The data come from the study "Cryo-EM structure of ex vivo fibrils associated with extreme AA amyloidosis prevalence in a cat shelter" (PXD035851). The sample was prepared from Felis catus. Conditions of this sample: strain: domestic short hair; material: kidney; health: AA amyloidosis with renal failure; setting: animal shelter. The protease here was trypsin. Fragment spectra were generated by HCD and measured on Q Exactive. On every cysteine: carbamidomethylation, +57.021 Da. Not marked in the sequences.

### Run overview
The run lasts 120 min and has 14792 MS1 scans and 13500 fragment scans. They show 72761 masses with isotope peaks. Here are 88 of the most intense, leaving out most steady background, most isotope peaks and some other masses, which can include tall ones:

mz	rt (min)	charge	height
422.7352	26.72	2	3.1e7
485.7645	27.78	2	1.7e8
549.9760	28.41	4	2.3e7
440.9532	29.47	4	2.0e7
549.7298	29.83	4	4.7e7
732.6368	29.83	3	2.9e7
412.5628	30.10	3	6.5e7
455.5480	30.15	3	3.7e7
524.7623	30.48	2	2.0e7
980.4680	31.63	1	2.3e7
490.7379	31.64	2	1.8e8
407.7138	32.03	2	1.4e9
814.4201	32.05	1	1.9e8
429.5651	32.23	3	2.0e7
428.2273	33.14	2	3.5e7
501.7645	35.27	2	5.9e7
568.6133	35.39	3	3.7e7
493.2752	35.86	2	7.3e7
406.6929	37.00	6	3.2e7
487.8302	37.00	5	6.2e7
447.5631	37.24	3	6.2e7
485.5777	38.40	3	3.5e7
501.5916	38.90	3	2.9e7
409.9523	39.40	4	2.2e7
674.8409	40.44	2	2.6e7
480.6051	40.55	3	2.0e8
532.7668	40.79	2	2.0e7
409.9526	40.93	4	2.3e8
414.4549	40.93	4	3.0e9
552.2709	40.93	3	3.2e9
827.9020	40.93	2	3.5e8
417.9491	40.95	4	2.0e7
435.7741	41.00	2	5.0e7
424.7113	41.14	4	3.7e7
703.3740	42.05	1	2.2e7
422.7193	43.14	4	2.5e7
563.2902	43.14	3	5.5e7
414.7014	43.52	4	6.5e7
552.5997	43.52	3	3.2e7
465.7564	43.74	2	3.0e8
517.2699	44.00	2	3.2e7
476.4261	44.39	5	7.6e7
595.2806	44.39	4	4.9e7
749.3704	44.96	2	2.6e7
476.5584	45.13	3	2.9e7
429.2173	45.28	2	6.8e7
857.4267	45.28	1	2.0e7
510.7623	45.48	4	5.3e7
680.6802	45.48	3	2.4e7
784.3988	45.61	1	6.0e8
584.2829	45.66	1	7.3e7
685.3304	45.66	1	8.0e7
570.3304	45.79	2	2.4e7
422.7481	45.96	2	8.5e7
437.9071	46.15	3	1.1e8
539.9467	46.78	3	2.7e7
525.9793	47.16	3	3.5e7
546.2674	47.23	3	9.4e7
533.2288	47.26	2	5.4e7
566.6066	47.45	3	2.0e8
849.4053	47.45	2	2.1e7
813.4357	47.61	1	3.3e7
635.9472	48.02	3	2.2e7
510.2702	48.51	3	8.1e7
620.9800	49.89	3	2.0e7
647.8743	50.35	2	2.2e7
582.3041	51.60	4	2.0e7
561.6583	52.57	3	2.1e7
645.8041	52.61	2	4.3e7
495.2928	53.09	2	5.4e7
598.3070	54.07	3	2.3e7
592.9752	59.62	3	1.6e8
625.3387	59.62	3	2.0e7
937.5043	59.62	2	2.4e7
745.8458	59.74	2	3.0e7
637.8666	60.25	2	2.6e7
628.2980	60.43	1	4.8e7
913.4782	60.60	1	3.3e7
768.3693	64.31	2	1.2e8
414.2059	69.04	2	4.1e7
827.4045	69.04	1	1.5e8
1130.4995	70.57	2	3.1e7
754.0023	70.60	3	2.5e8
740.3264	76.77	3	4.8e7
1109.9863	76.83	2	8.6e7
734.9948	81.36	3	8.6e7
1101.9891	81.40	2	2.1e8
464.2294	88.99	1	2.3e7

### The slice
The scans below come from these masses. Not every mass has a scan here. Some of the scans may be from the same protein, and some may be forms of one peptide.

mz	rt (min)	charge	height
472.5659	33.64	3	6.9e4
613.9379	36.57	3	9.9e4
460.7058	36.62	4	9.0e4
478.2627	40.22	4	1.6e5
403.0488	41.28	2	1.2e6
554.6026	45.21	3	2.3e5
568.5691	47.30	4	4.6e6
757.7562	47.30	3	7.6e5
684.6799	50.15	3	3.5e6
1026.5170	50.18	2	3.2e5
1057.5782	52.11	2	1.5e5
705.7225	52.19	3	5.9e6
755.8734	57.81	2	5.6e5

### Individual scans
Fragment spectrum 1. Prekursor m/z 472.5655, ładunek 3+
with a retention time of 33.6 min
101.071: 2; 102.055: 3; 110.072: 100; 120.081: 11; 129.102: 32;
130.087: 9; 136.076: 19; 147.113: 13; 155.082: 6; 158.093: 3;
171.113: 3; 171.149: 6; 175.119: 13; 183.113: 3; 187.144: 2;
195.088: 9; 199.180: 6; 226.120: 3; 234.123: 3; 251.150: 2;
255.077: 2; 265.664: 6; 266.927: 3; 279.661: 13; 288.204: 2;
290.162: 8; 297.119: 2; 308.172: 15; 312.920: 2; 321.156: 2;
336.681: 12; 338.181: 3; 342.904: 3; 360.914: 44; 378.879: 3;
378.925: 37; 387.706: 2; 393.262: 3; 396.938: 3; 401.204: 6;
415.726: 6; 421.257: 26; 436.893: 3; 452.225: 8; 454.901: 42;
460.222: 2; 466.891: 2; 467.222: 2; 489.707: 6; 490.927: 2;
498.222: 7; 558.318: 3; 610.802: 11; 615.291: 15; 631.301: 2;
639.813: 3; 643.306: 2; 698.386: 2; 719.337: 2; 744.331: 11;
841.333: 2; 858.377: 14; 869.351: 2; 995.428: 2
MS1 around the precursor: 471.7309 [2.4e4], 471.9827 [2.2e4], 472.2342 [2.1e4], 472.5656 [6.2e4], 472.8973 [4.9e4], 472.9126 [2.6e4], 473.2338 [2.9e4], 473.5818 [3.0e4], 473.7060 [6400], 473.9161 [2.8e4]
Annotated peaks: {"y1 +R": 175.119, "y2 +Y": 338.181, "y3 +N": 452.225, "y4 +Y": 615.291, "y5 +E": 744.331, "y6 +N": 858.377, "y7 +H": 995.428, "y7 2+": 498.222, "y10 2+ +GLL": 639.813, "b2 +HG": 195.088, "b3 +L": 308.172, "b4 +L": 421.257, "b5 +H": 558.318, "b5 2+": 279.661, "b6 2+ +N": 336.681, "b7 2+ +E": 401.204, "y1-NH3": 158.093, "y2-NH3": 321.156, "y6-NH3": 841.333, "y7-NH3 2+": 489.707, "y10-NH3 2+": 631.301, "b3-H2O": 290.162, "a4": 393.262, "precursor-NH3 3+": 466.891, "internal-GL": 171.113, "internal-LH": 251.150, "imm(E)": 102.055, "imm(H)": 110.072, "imm(Y)": 136.076, "precursor-NH3 3+ M+1": 467.222}
Sequences that fit:
- HGLLHNEYNYR | 99%

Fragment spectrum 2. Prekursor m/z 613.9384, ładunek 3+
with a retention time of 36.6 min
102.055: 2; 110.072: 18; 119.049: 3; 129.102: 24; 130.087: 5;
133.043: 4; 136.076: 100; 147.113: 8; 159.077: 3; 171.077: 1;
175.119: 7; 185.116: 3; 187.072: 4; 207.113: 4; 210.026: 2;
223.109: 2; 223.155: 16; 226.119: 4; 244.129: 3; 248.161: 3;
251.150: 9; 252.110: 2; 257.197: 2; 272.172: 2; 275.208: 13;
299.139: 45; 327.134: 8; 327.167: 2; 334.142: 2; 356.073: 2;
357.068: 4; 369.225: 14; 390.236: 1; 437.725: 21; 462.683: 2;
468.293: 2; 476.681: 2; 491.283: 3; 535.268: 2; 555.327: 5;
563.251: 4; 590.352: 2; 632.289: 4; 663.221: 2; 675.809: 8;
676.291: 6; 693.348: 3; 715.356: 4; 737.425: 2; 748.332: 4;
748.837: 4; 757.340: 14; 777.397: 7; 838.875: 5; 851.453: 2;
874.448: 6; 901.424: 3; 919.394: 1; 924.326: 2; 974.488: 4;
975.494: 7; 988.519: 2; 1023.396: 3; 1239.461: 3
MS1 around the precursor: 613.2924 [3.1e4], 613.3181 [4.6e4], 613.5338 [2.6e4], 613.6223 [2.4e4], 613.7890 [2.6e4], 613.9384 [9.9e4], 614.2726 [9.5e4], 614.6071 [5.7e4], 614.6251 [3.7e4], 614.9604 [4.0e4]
Annotated peaks: {"y1 +K": 147.113, "y2 +K": 275.208, "y3 +D": 390.236, "y4 +T": 491.283, "y5 +V": 590.352, "y6 +F": 737.425, "y8 +HN": 988.519, "y10 2+ +CD": 632.289, "y11 2+ +S": 675.809, "y12 2+ +Y": 757.340, "y13 2+ +Y": 838.875, "b2 +YY": 327.134, "y1-H2O": 129.102, "y1-NH3": 130.087, "y2-H2O": 257.197, "y12-H2O 2+": 748.332, "y12-NH3 2+": 748.837, "a2": 299.139, "internal-DK": 244.129, "internal-HN": 252.110, "imm(H)": 110.072, "imm(C(cam))": 133.043, "imm(Y)": 136.076}
Sequences that fit:
- YYYSCDHNFVTDKK | 99%

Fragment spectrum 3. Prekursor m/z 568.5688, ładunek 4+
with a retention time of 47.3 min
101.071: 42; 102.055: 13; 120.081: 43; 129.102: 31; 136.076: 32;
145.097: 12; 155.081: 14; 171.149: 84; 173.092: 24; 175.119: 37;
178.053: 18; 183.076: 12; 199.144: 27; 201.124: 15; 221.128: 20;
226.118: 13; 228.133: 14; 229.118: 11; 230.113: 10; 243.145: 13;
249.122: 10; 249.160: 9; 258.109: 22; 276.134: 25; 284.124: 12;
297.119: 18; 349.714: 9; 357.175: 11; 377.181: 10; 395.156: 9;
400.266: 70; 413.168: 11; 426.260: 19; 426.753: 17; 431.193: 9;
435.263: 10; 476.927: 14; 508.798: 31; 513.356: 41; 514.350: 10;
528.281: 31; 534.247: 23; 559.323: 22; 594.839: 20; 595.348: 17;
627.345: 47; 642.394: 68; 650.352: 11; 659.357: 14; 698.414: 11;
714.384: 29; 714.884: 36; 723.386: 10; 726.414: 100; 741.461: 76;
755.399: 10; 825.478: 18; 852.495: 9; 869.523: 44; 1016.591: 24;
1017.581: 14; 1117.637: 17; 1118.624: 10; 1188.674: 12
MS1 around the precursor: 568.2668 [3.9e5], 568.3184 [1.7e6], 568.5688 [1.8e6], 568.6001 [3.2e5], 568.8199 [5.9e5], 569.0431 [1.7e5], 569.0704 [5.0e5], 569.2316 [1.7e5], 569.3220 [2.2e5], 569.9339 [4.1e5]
Annotated peaks: {"y1 +R": 175.119, "y3 +PK": 400.266, "y4 +L": 513.356, "y5 +E": 642.394, "y6 +V": 741.461, "y7 +Q": 869.523, "y7 2+": 435.263, "y8 +F": 1016.591, "y8 2+": 508.798, "y9 +T": 1117.637, "y9 2+": 559.323, "y10 +A": 1188.674, "y10 2+": 594.839, "y11 2+ +E": 659.357, "y12 2+ +Q": 723.386, "b2 +VV": 199.144, "b6": 627.345, "b7 +V": 726.414, "b8 +V": 825.478, "y7-NH3": 852.495, "y7-H2O 2+": 426.260, "y7-NH3 2+": 426.753, "y11-H2O 2+": 650.352, "y12-H2O 2+": 714.384, "y12-NH3 2+": 714.884, "a2": 171.149, "a7": 698.414, "internal-AT-CO": 145.097, "internal-AT-H2O": 155.081, "internal-AT": 173.092, "internal-VE-CO": 201.124, "internal-TF-CO": 221.128, "internal-VQ": 228.133, "internal-VE": 229.118, "internal-QE-CO": 230.113, "internal-NK": 243.145, "internal-TF": 249.122, "internal-QE": 258.109, "internal-FQ": 276.134, "internal-VQE": 357.175, "internal-TFQ": 377.181, "imm(Q)": 101.071, "imm(E)": 102.055, "imm(F)": 120.081}
Sequences that fit:
- VVNKADVVQEATFQVELPKR selected as M+1 | 99%

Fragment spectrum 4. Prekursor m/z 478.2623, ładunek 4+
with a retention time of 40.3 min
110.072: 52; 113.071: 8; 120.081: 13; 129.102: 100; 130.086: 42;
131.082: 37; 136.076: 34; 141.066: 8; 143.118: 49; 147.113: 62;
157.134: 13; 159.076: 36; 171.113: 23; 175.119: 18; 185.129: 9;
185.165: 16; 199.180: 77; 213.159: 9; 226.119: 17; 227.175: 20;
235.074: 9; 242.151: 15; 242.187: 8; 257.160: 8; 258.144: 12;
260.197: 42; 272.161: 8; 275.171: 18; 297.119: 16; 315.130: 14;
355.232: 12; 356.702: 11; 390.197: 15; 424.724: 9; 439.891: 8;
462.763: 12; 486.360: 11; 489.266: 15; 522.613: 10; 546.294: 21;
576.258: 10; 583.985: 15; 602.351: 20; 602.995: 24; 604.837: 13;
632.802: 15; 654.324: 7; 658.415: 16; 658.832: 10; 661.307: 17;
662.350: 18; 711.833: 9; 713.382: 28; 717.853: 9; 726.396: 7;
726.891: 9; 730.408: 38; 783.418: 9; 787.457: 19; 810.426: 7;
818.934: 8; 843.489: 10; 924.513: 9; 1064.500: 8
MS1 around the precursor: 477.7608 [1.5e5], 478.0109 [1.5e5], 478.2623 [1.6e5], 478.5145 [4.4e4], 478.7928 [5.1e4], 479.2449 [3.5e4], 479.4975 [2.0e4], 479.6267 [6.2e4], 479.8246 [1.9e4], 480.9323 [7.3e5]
Annotated peaks: {"y1 +K": 147.113, "y2 +L": 260.197, "y4 +II": 486.360, "y6 +GD": 658.415, "y7 +E": 787.457, "y8 +H": 924.513, "y8 2+": 462.763, "y11 2+ +GNL": 604.837, "y12 2+ +D": 662.350, "y13 2+ +K": 726.396, "y14 2+ +N": 783.418, "y14 3+": 522.613, "y15 2+ +A": 818.934, "y15 3+": 546.294, "y16 3+ +L": 583.985, "y17 3+ +G": 602.995, "b2 +TG": 159.076, "b3 +L": 272.161, "b13 2+": 654.324, "b14 2+ +D": 711.833, "y1-H2O": 129.102, "y1-NH3": 130.086, "y2-H2O": 242.187, "y15-NH3 2+": 810.426, "b2-H2O": 141.066, "a2": 131.082, "internal-GL-CO": 143.118, "internal-LA-CO": 157.134, "internal-GL": 171.113, "internal-LA": 185.129, "internal-II-CO": 199.180, "internal-II": 227.175, "internal-GLA": 242.151, "imm(H)": 110.072, "y13 2+ M+1": 726.891}
Sequences that fit:
- TGLANKDGNLHEGDIILK selected as M+2 | 99%

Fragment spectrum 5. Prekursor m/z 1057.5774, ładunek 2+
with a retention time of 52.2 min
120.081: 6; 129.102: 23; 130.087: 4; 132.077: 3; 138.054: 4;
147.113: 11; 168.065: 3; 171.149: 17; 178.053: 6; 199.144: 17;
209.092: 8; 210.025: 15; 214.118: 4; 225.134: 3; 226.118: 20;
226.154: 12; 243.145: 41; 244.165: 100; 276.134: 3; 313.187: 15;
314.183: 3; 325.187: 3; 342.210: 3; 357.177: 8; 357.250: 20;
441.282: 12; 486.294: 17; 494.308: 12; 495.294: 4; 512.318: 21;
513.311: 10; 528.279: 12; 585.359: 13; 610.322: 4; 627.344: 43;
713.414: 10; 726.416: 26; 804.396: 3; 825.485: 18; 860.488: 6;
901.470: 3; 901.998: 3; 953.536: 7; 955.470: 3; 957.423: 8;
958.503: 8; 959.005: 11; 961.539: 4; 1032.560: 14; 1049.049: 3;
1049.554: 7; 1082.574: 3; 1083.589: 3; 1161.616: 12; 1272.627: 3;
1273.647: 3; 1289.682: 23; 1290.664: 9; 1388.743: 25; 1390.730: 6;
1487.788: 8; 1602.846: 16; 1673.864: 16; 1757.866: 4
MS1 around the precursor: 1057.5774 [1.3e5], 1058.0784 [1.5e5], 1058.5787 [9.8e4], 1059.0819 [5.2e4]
Annotated peaks: {"y1 +K": 147.113, "y2 +P": 244.165, "y3 +L": 357.250, "y4 +E": 486.294, "y5 +V": 585.359, "y6 +Q": 713.414, "y7 +F": 860.488, "y8 +T": 961.539, "y9 +A": 1032.560, "y10 +E": 1161.616, "y11 +Q": 1289.682, "y12 +V": 1388.743, "y13 +V": 1487.788, "y14 +D": 1602.846, "y15 +A": 1673.864, "y17 2+ +NK": 958.503, "b2 +VV": 199.144, "b3 +N": 313.187, "b4 +K": 441.282, "b5 +A": 512.318, "b6 +D": 627.344, "b7 +V": 726.416, "b8 +V": 825.485, "b9 +Q": 953.536, "b10 +E": 1082.574, "y1-H2O": 129.102, "y1-NH3": 130.087, "y2-H2O": 226.154, "y11-NH3": 1272.627, "b5-H2O": 494.308, "b5-NH3": 495.294, "b6-NH3": 610.322, "a2": 171.149, "precursor-NH3 2+": 1049.049, "internal-VN": 214.118, "internal-NK": 243.145, "internal-FQ": 276.134, "internal-NKA": 314.183, "internal-VQE": 357.177, "imm(F)": 120.081, "y17 2+ M+1": 959.005, "precursor-NH3 2+ M+1": 1049.554}
Sequences that fit:
- VVNKADVVQEATFQVELPK | 99%

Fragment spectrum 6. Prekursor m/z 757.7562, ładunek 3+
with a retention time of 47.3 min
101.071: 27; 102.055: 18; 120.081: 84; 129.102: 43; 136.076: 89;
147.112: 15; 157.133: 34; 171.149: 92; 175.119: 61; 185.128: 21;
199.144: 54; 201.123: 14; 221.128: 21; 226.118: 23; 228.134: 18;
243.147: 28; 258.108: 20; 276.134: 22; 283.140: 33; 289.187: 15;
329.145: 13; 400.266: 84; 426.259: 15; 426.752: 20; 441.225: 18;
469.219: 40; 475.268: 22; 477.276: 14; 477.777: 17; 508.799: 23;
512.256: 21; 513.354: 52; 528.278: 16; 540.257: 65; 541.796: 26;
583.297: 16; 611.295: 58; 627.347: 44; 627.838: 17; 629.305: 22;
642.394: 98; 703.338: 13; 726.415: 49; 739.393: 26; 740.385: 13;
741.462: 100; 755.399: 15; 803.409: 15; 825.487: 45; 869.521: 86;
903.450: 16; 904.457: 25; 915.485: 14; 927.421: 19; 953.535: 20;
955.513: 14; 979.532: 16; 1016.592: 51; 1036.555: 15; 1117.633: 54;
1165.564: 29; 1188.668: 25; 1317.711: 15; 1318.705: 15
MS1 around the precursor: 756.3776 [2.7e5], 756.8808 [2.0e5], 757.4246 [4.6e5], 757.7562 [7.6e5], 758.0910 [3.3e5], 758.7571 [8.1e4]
Annotated peaks: {"y1 +R": 175.119, "y3 +PK": 400.266, "y4 +L": 513.354, "y5 +E": 642.394, "y6 +V": 741.462, "y7 +Q": 869.521, "y8 +F": 1016.592, "y8 2+": 508.799, "y9 +T": 1117.633, "y10 +A": 1188.668, "y11 +E": 1317.711, "y16 2+": 915.485, "y17 2+ +K": 979.532, "y18 2+ +N": 1036.555, "b2 +VV": 199.144, "b6": 627.347, "b7 +V": 726.415, "b8 +V": 825.487, "b9 +Q": 953.535, "b9 2+": 477.276, "b10 2+ +E": 541.796, "b12 2+ +AT": 627.838, "y7-H2O 2+": 426.259, "y7-NH3 2+": 426.752, "a2": 171.149, "internal-VQ": 228.134, "internal-NK": 243.147, "internal-QE": 258.108, "internal-FQ": 276.134, "internal-QEA": 329.145, "imm(Q)": 101.071, "imm(E)": 102.055, "imm(F)": 120.081, "b9 2+ M+1": 477.777, "y11 M+1": 1318.705}
Sequences that fit:
- VVNKADVVQEATFQVELPKR selected as M+1 | 99%

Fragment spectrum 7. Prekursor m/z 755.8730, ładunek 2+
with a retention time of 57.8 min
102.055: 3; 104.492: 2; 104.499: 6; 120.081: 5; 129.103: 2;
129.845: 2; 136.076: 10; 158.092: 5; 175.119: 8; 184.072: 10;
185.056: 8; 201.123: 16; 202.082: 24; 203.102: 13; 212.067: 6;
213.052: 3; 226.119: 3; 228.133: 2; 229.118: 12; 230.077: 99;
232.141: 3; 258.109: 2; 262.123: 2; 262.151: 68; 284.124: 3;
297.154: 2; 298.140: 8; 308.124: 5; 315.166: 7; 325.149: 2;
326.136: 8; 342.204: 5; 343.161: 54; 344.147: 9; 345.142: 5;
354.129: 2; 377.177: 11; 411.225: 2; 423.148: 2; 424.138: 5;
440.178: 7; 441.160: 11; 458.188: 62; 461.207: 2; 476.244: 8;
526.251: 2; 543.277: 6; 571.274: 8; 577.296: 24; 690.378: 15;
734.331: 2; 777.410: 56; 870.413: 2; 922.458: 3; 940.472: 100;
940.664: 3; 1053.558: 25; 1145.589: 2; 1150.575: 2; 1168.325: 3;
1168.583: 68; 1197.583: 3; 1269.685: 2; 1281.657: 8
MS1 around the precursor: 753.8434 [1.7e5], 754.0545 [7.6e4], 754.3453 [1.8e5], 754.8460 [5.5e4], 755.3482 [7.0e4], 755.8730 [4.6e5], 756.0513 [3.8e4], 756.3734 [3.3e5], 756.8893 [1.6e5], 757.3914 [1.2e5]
Annotated peaks: {"y1 +R": 175.119, "y2 +S": 262.151, "y3 +D": 377.177, "y4 +V": 476.244, "y5 +T": 577.296, "y6 +L": 690.378, "y7 +S": 777.410, "y8 +Y": 940.472, "y9 +I": 1053.558, "y10 +D": 1168.583, "y11 +I": 1281.657, "b2 +ND": 230.077, "b3 +I": 343.161, "b4 +D": 458.188, "b5 +I": 571.274, "b6 +Y": 734.331, "y1-NH3": 158.092, "y8-H2O": 922.458, "y10-H2O": 1150.575, "b2-H2O": 212.067, "b2-NH3": 213.052, "b3-H2O": 325.149, "b3-NH3": 326.136, "b4-H2O": 440.178, "b4-NH3": 441.160, "a2": 202.082, "a3": 315.166, "a5": 543.277, "internal-SL": 201.123, "internal-DI": 229.118, "internal-IDI": 342.204, "internal-DID": 344.147, "imm(Y)": 136.076}
Sequences that fit:
- NDIDIYSLTVDSR | 99%

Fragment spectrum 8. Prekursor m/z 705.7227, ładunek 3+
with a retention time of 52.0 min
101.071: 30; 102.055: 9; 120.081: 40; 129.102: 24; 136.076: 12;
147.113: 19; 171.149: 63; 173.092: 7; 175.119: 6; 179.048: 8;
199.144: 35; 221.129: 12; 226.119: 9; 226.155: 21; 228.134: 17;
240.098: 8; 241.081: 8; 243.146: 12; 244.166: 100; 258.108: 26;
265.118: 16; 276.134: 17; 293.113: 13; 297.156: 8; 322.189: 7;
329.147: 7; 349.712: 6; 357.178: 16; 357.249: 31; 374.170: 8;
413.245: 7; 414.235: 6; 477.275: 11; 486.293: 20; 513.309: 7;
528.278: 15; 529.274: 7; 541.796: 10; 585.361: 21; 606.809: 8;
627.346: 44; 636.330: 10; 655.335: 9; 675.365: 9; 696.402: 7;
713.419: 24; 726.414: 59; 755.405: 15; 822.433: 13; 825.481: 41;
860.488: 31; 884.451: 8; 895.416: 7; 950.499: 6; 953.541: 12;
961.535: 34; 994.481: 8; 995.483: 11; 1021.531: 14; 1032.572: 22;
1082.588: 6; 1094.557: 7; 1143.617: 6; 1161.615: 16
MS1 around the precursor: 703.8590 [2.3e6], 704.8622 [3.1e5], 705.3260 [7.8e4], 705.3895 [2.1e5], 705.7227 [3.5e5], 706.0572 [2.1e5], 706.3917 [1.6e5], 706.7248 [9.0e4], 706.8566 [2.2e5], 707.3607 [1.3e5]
Annotated peaks: {"y1 +K": 147.113, "y2 +P": 244.166, "y3 +L": 357.249, "y4 +E": 486.293, "y5 +V": 585.361, "y6 +Q": 713.419, "y7 +F": 860.488, "y8 +T": 961.535, "y9 +A": 1032.572, "y10 +E": 1161.615, "b2 +VV": 199.144, "b6": 627.346, "b7 +V": 726.414, "b8 +V": 825.481, "b8 2+": 413.245, "b9 +Q": 953.541, "b9 2+": 477.275, "b10 +E": 1082.588, "b10 2+": 541.796, "y1-H2O": 129.102, "y2-H2O": 226.155, "y11-H2O 2+": 636.330, "a2": 171.149, "internal-AT": 173.092, "internal-VQ": 228.134, "internal-QE-H2O": 240.098, "internal-NK": 243.146, "internal-QE": 258.108, "internal-FQ": 276.134, "internal-QEA": 329.147, "internal-VQE": 357.178, "internal-KADV": 414.235, "imm(Q)": 101.071, "imm(E)": 102.055, "imm(F)": 120.081}
Sequences that fit:
- VVNKADVVQEATFQVELPK selected as M+1 | 99%

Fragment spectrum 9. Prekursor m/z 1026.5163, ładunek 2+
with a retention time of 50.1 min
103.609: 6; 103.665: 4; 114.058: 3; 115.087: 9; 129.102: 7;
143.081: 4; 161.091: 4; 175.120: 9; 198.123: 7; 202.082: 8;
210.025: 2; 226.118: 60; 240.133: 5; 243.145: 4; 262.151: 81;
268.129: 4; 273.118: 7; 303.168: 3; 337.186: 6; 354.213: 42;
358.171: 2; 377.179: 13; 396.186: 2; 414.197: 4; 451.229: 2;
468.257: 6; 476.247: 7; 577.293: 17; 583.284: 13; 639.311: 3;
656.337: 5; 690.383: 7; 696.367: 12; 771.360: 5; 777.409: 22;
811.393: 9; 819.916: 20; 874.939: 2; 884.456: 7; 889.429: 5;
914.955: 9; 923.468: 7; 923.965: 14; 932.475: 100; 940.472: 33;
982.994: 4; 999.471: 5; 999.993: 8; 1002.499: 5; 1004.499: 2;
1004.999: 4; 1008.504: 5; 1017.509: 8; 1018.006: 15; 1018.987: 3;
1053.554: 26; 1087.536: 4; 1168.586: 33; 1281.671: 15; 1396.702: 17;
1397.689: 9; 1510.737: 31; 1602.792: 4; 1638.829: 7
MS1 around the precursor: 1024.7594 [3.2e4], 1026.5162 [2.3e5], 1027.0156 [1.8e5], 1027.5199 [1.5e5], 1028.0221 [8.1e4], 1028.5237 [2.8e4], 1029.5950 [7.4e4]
Relative to scan 7, this peptide measures about 541.29 Da heavier. Recurring here: that scan's y4, y5, y6, y7, y8, y9, y10 and y11. Moved by the same mass: that scan's b2 to 771.360 (b7 here), b3 to 884.456 (b8 here), b4 to 999.471 (b9 here).
Annotated peaks: {"y1 +R": 175.120, "y2 +S": 262.151, "y3 +D": 377.179, "y4 +V": 476.247, "y5 +T": 577.293, "y6 +L": 690.383, "y7 +S": 777.409, "y8 +Y": 940.472, "y9 +I": 1053.554, "y10 +D": 1168.586, "y11 +I": 1281.671, "y12 +D": 1396.702, "y13 +N": 1510.737, "y14 +K": 1638.829, "y14 2+": 819.916, "y16 2+ +PQ": 932.475, "y17 2+ +T": 982.994, "b4": 414.197, "b6 +KN": 656.337, "b7 +D": 771.360, "b8 +I": 884.456, "b9 +D": 999.471, "y15-H2O 2+": 874.939, "y16-H2O 2+": 923.468, "y16-NH3 2+": 923.965, "b3-H2O": 268.129, "b4-H2O": 396.186, "b6-NH3": 639.311, "a2": 161.091, "precursor-H2O 2+": 1017.509, "precursor-NH3 2+": 1018.006, "internal-PQ-CO": 198.123, "internal-PQ": 226.118, "internal-KN": 243.145, "internal-PQK": 354.213, "internal-KND": 358.171, "internal-PQKN": 468.257, "internal-PQKND": 583.284, "internal-PQKNDI": 696.367}
Sequences that fit:
- STPQKNDIDIYSLTVDSR | 99%

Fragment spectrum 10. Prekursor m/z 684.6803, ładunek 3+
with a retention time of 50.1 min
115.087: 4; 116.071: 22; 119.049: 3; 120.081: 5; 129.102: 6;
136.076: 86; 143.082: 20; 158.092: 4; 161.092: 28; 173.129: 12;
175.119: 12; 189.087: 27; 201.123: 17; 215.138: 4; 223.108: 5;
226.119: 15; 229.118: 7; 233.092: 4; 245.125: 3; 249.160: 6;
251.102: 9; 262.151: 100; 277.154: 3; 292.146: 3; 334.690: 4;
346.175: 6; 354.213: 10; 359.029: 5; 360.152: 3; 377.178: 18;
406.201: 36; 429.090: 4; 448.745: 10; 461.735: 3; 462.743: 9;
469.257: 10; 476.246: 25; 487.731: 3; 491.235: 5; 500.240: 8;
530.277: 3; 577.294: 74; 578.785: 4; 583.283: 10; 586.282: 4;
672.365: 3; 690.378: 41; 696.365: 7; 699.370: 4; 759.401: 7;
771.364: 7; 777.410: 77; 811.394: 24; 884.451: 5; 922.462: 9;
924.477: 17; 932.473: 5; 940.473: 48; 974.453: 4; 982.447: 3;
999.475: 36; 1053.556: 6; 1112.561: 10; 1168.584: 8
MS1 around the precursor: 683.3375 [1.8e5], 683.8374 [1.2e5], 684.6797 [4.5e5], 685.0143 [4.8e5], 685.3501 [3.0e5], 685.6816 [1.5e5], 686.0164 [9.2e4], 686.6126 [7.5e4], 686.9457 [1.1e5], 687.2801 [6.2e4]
Same neutral mass as scan 9, at another charge and at about the same time. Shared peaks include scan 9's y4, y5, y6, y7, y8, y9, y10 and y16 2+.
Annotated peaks: {"y1 +R": 175.119, "y2 +S": 262.151, "y3 +D": 377.178, "y4 +V": 476.246, "y5 +T": 577.294, "y6 +L": 690.378, "y7 +S": 777.410, "y8 +Y": 940.473, "y9 +I": 1053.556, "y10 +D": 1168.584, "y16 2+": 932.473, "b2 +ST": 189.087, "b7": 771.364, "b8 +I": 884.451, "b9 +D": 999.475, "b9 2+": 500.240, "b10 +I": 1112.561, "y1-NH3": 158.092, "y2-NH3": 245.125, "y3-NH3": 360.152, "y6-H2O": 672.365, "y7-H2O": 759.401, "y8-H2O": 922.462, "y8-H2O 2+": 461.735, "b9-NH3": 982.447, "b9-H2O 2+": 491.235, "a2": 161.092, "internal-SL-CO": 173.129, "internal-SL": 201.123, "internal-LT": 215.138, "internal-YS-CO": 223.108, "internal-PQ": 226.119, "internal-DI": 229.118, "internal-YS-H2O": 233.092, "internal-IY-CO": 249.160, "internal-YS": 251.102, "internal-IY": 277.154, "internal-PQK": 354.213, "internal-PQKND": 583.283, "internal-PQKNDI": 696.365, "imm(Y)": 136.076}
Sequences that fit:
- STPQKNDIDIYSLTVDSR | 99%

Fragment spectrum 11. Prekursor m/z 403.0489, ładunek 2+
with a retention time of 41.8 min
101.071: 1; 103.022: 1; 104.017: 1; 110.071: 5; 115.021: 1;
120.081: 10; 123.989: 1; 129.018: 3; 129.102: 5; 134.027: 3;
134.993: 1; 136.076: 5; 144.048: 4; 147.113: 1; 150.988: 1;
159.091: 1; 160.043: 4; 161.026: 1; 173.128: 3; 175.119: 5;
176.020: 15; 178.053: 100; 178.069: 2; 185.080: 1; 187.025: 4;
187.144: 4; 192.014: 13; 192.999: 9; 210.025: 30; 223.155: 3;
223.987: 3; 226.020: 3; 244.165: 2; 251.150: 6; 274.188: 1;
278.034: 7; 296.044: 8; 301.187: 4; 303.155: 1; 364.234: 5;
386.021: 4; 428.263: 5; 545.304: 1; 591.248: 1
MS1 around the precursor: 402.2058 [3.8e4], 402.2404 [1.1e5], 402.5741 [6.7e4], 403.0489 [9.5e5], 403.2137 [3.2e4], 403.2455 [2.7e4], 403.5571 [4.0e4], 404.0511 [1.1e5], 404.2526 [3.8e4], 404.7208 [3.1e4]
Annotated peaks: none
Sequences that fit: unassigned

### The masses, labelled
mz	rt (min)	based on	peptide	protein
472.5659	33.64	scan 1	HGLLHNEYNYR	Sushi domain-containing protein (A0ABI7ZLC8)
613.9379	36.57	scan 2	YYYSCDHNFVTDKK	Sushi domain-containing protein (A0ABI7ZLC8)
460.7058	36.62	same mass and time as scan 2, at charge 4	YYYSCDHNFVTDKK	Sushi domain-containing protein (A0ABI7ZLC8)
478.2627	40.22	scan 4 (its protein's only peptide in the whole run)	TGLANKDGNLHEGDIILK selected as M+2	TJP2 (rests on one peptide)
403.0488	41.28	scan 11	unlabelled	-
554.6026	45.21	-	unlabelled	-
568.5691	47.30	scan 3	VVNKADVVQEATFQVELPKR selected as M+1	ITIH4
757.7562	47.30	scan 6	VVNKADVVQEATFQVELPKR selected as M+1	ITIH4
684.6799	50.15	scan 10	STPQKNDIDIYSLTVDSR	ITIH4
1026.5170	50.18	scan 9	STPQKNDIDIYSLTVDSR	ITIH4
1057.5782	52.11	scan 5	VVNKADVVQEATFQVELPK	ITIH4
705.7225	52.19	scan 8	VVNKADVVQEATFQVELPK selected as M+1	ITIH4
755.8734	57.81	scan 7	NDIDIYSLTVDSR	ITIH4

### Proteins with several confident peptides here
- Scans 1 and 2: 2 peptides of Sushi domain-containing protein (A0ABI7ZLC8). These scans cover residues 22-32 and 43-56 of its 223 residues.
- Scans 3, 5, 6, 7, 8, 9 and 10: 4 peptides of Inter-alpha-trypsin inhibitor heavy chain 4 (ITIH4, A0ABI7XZM6). These scans cover residues 81-98 and 112-131 of its 988 residues.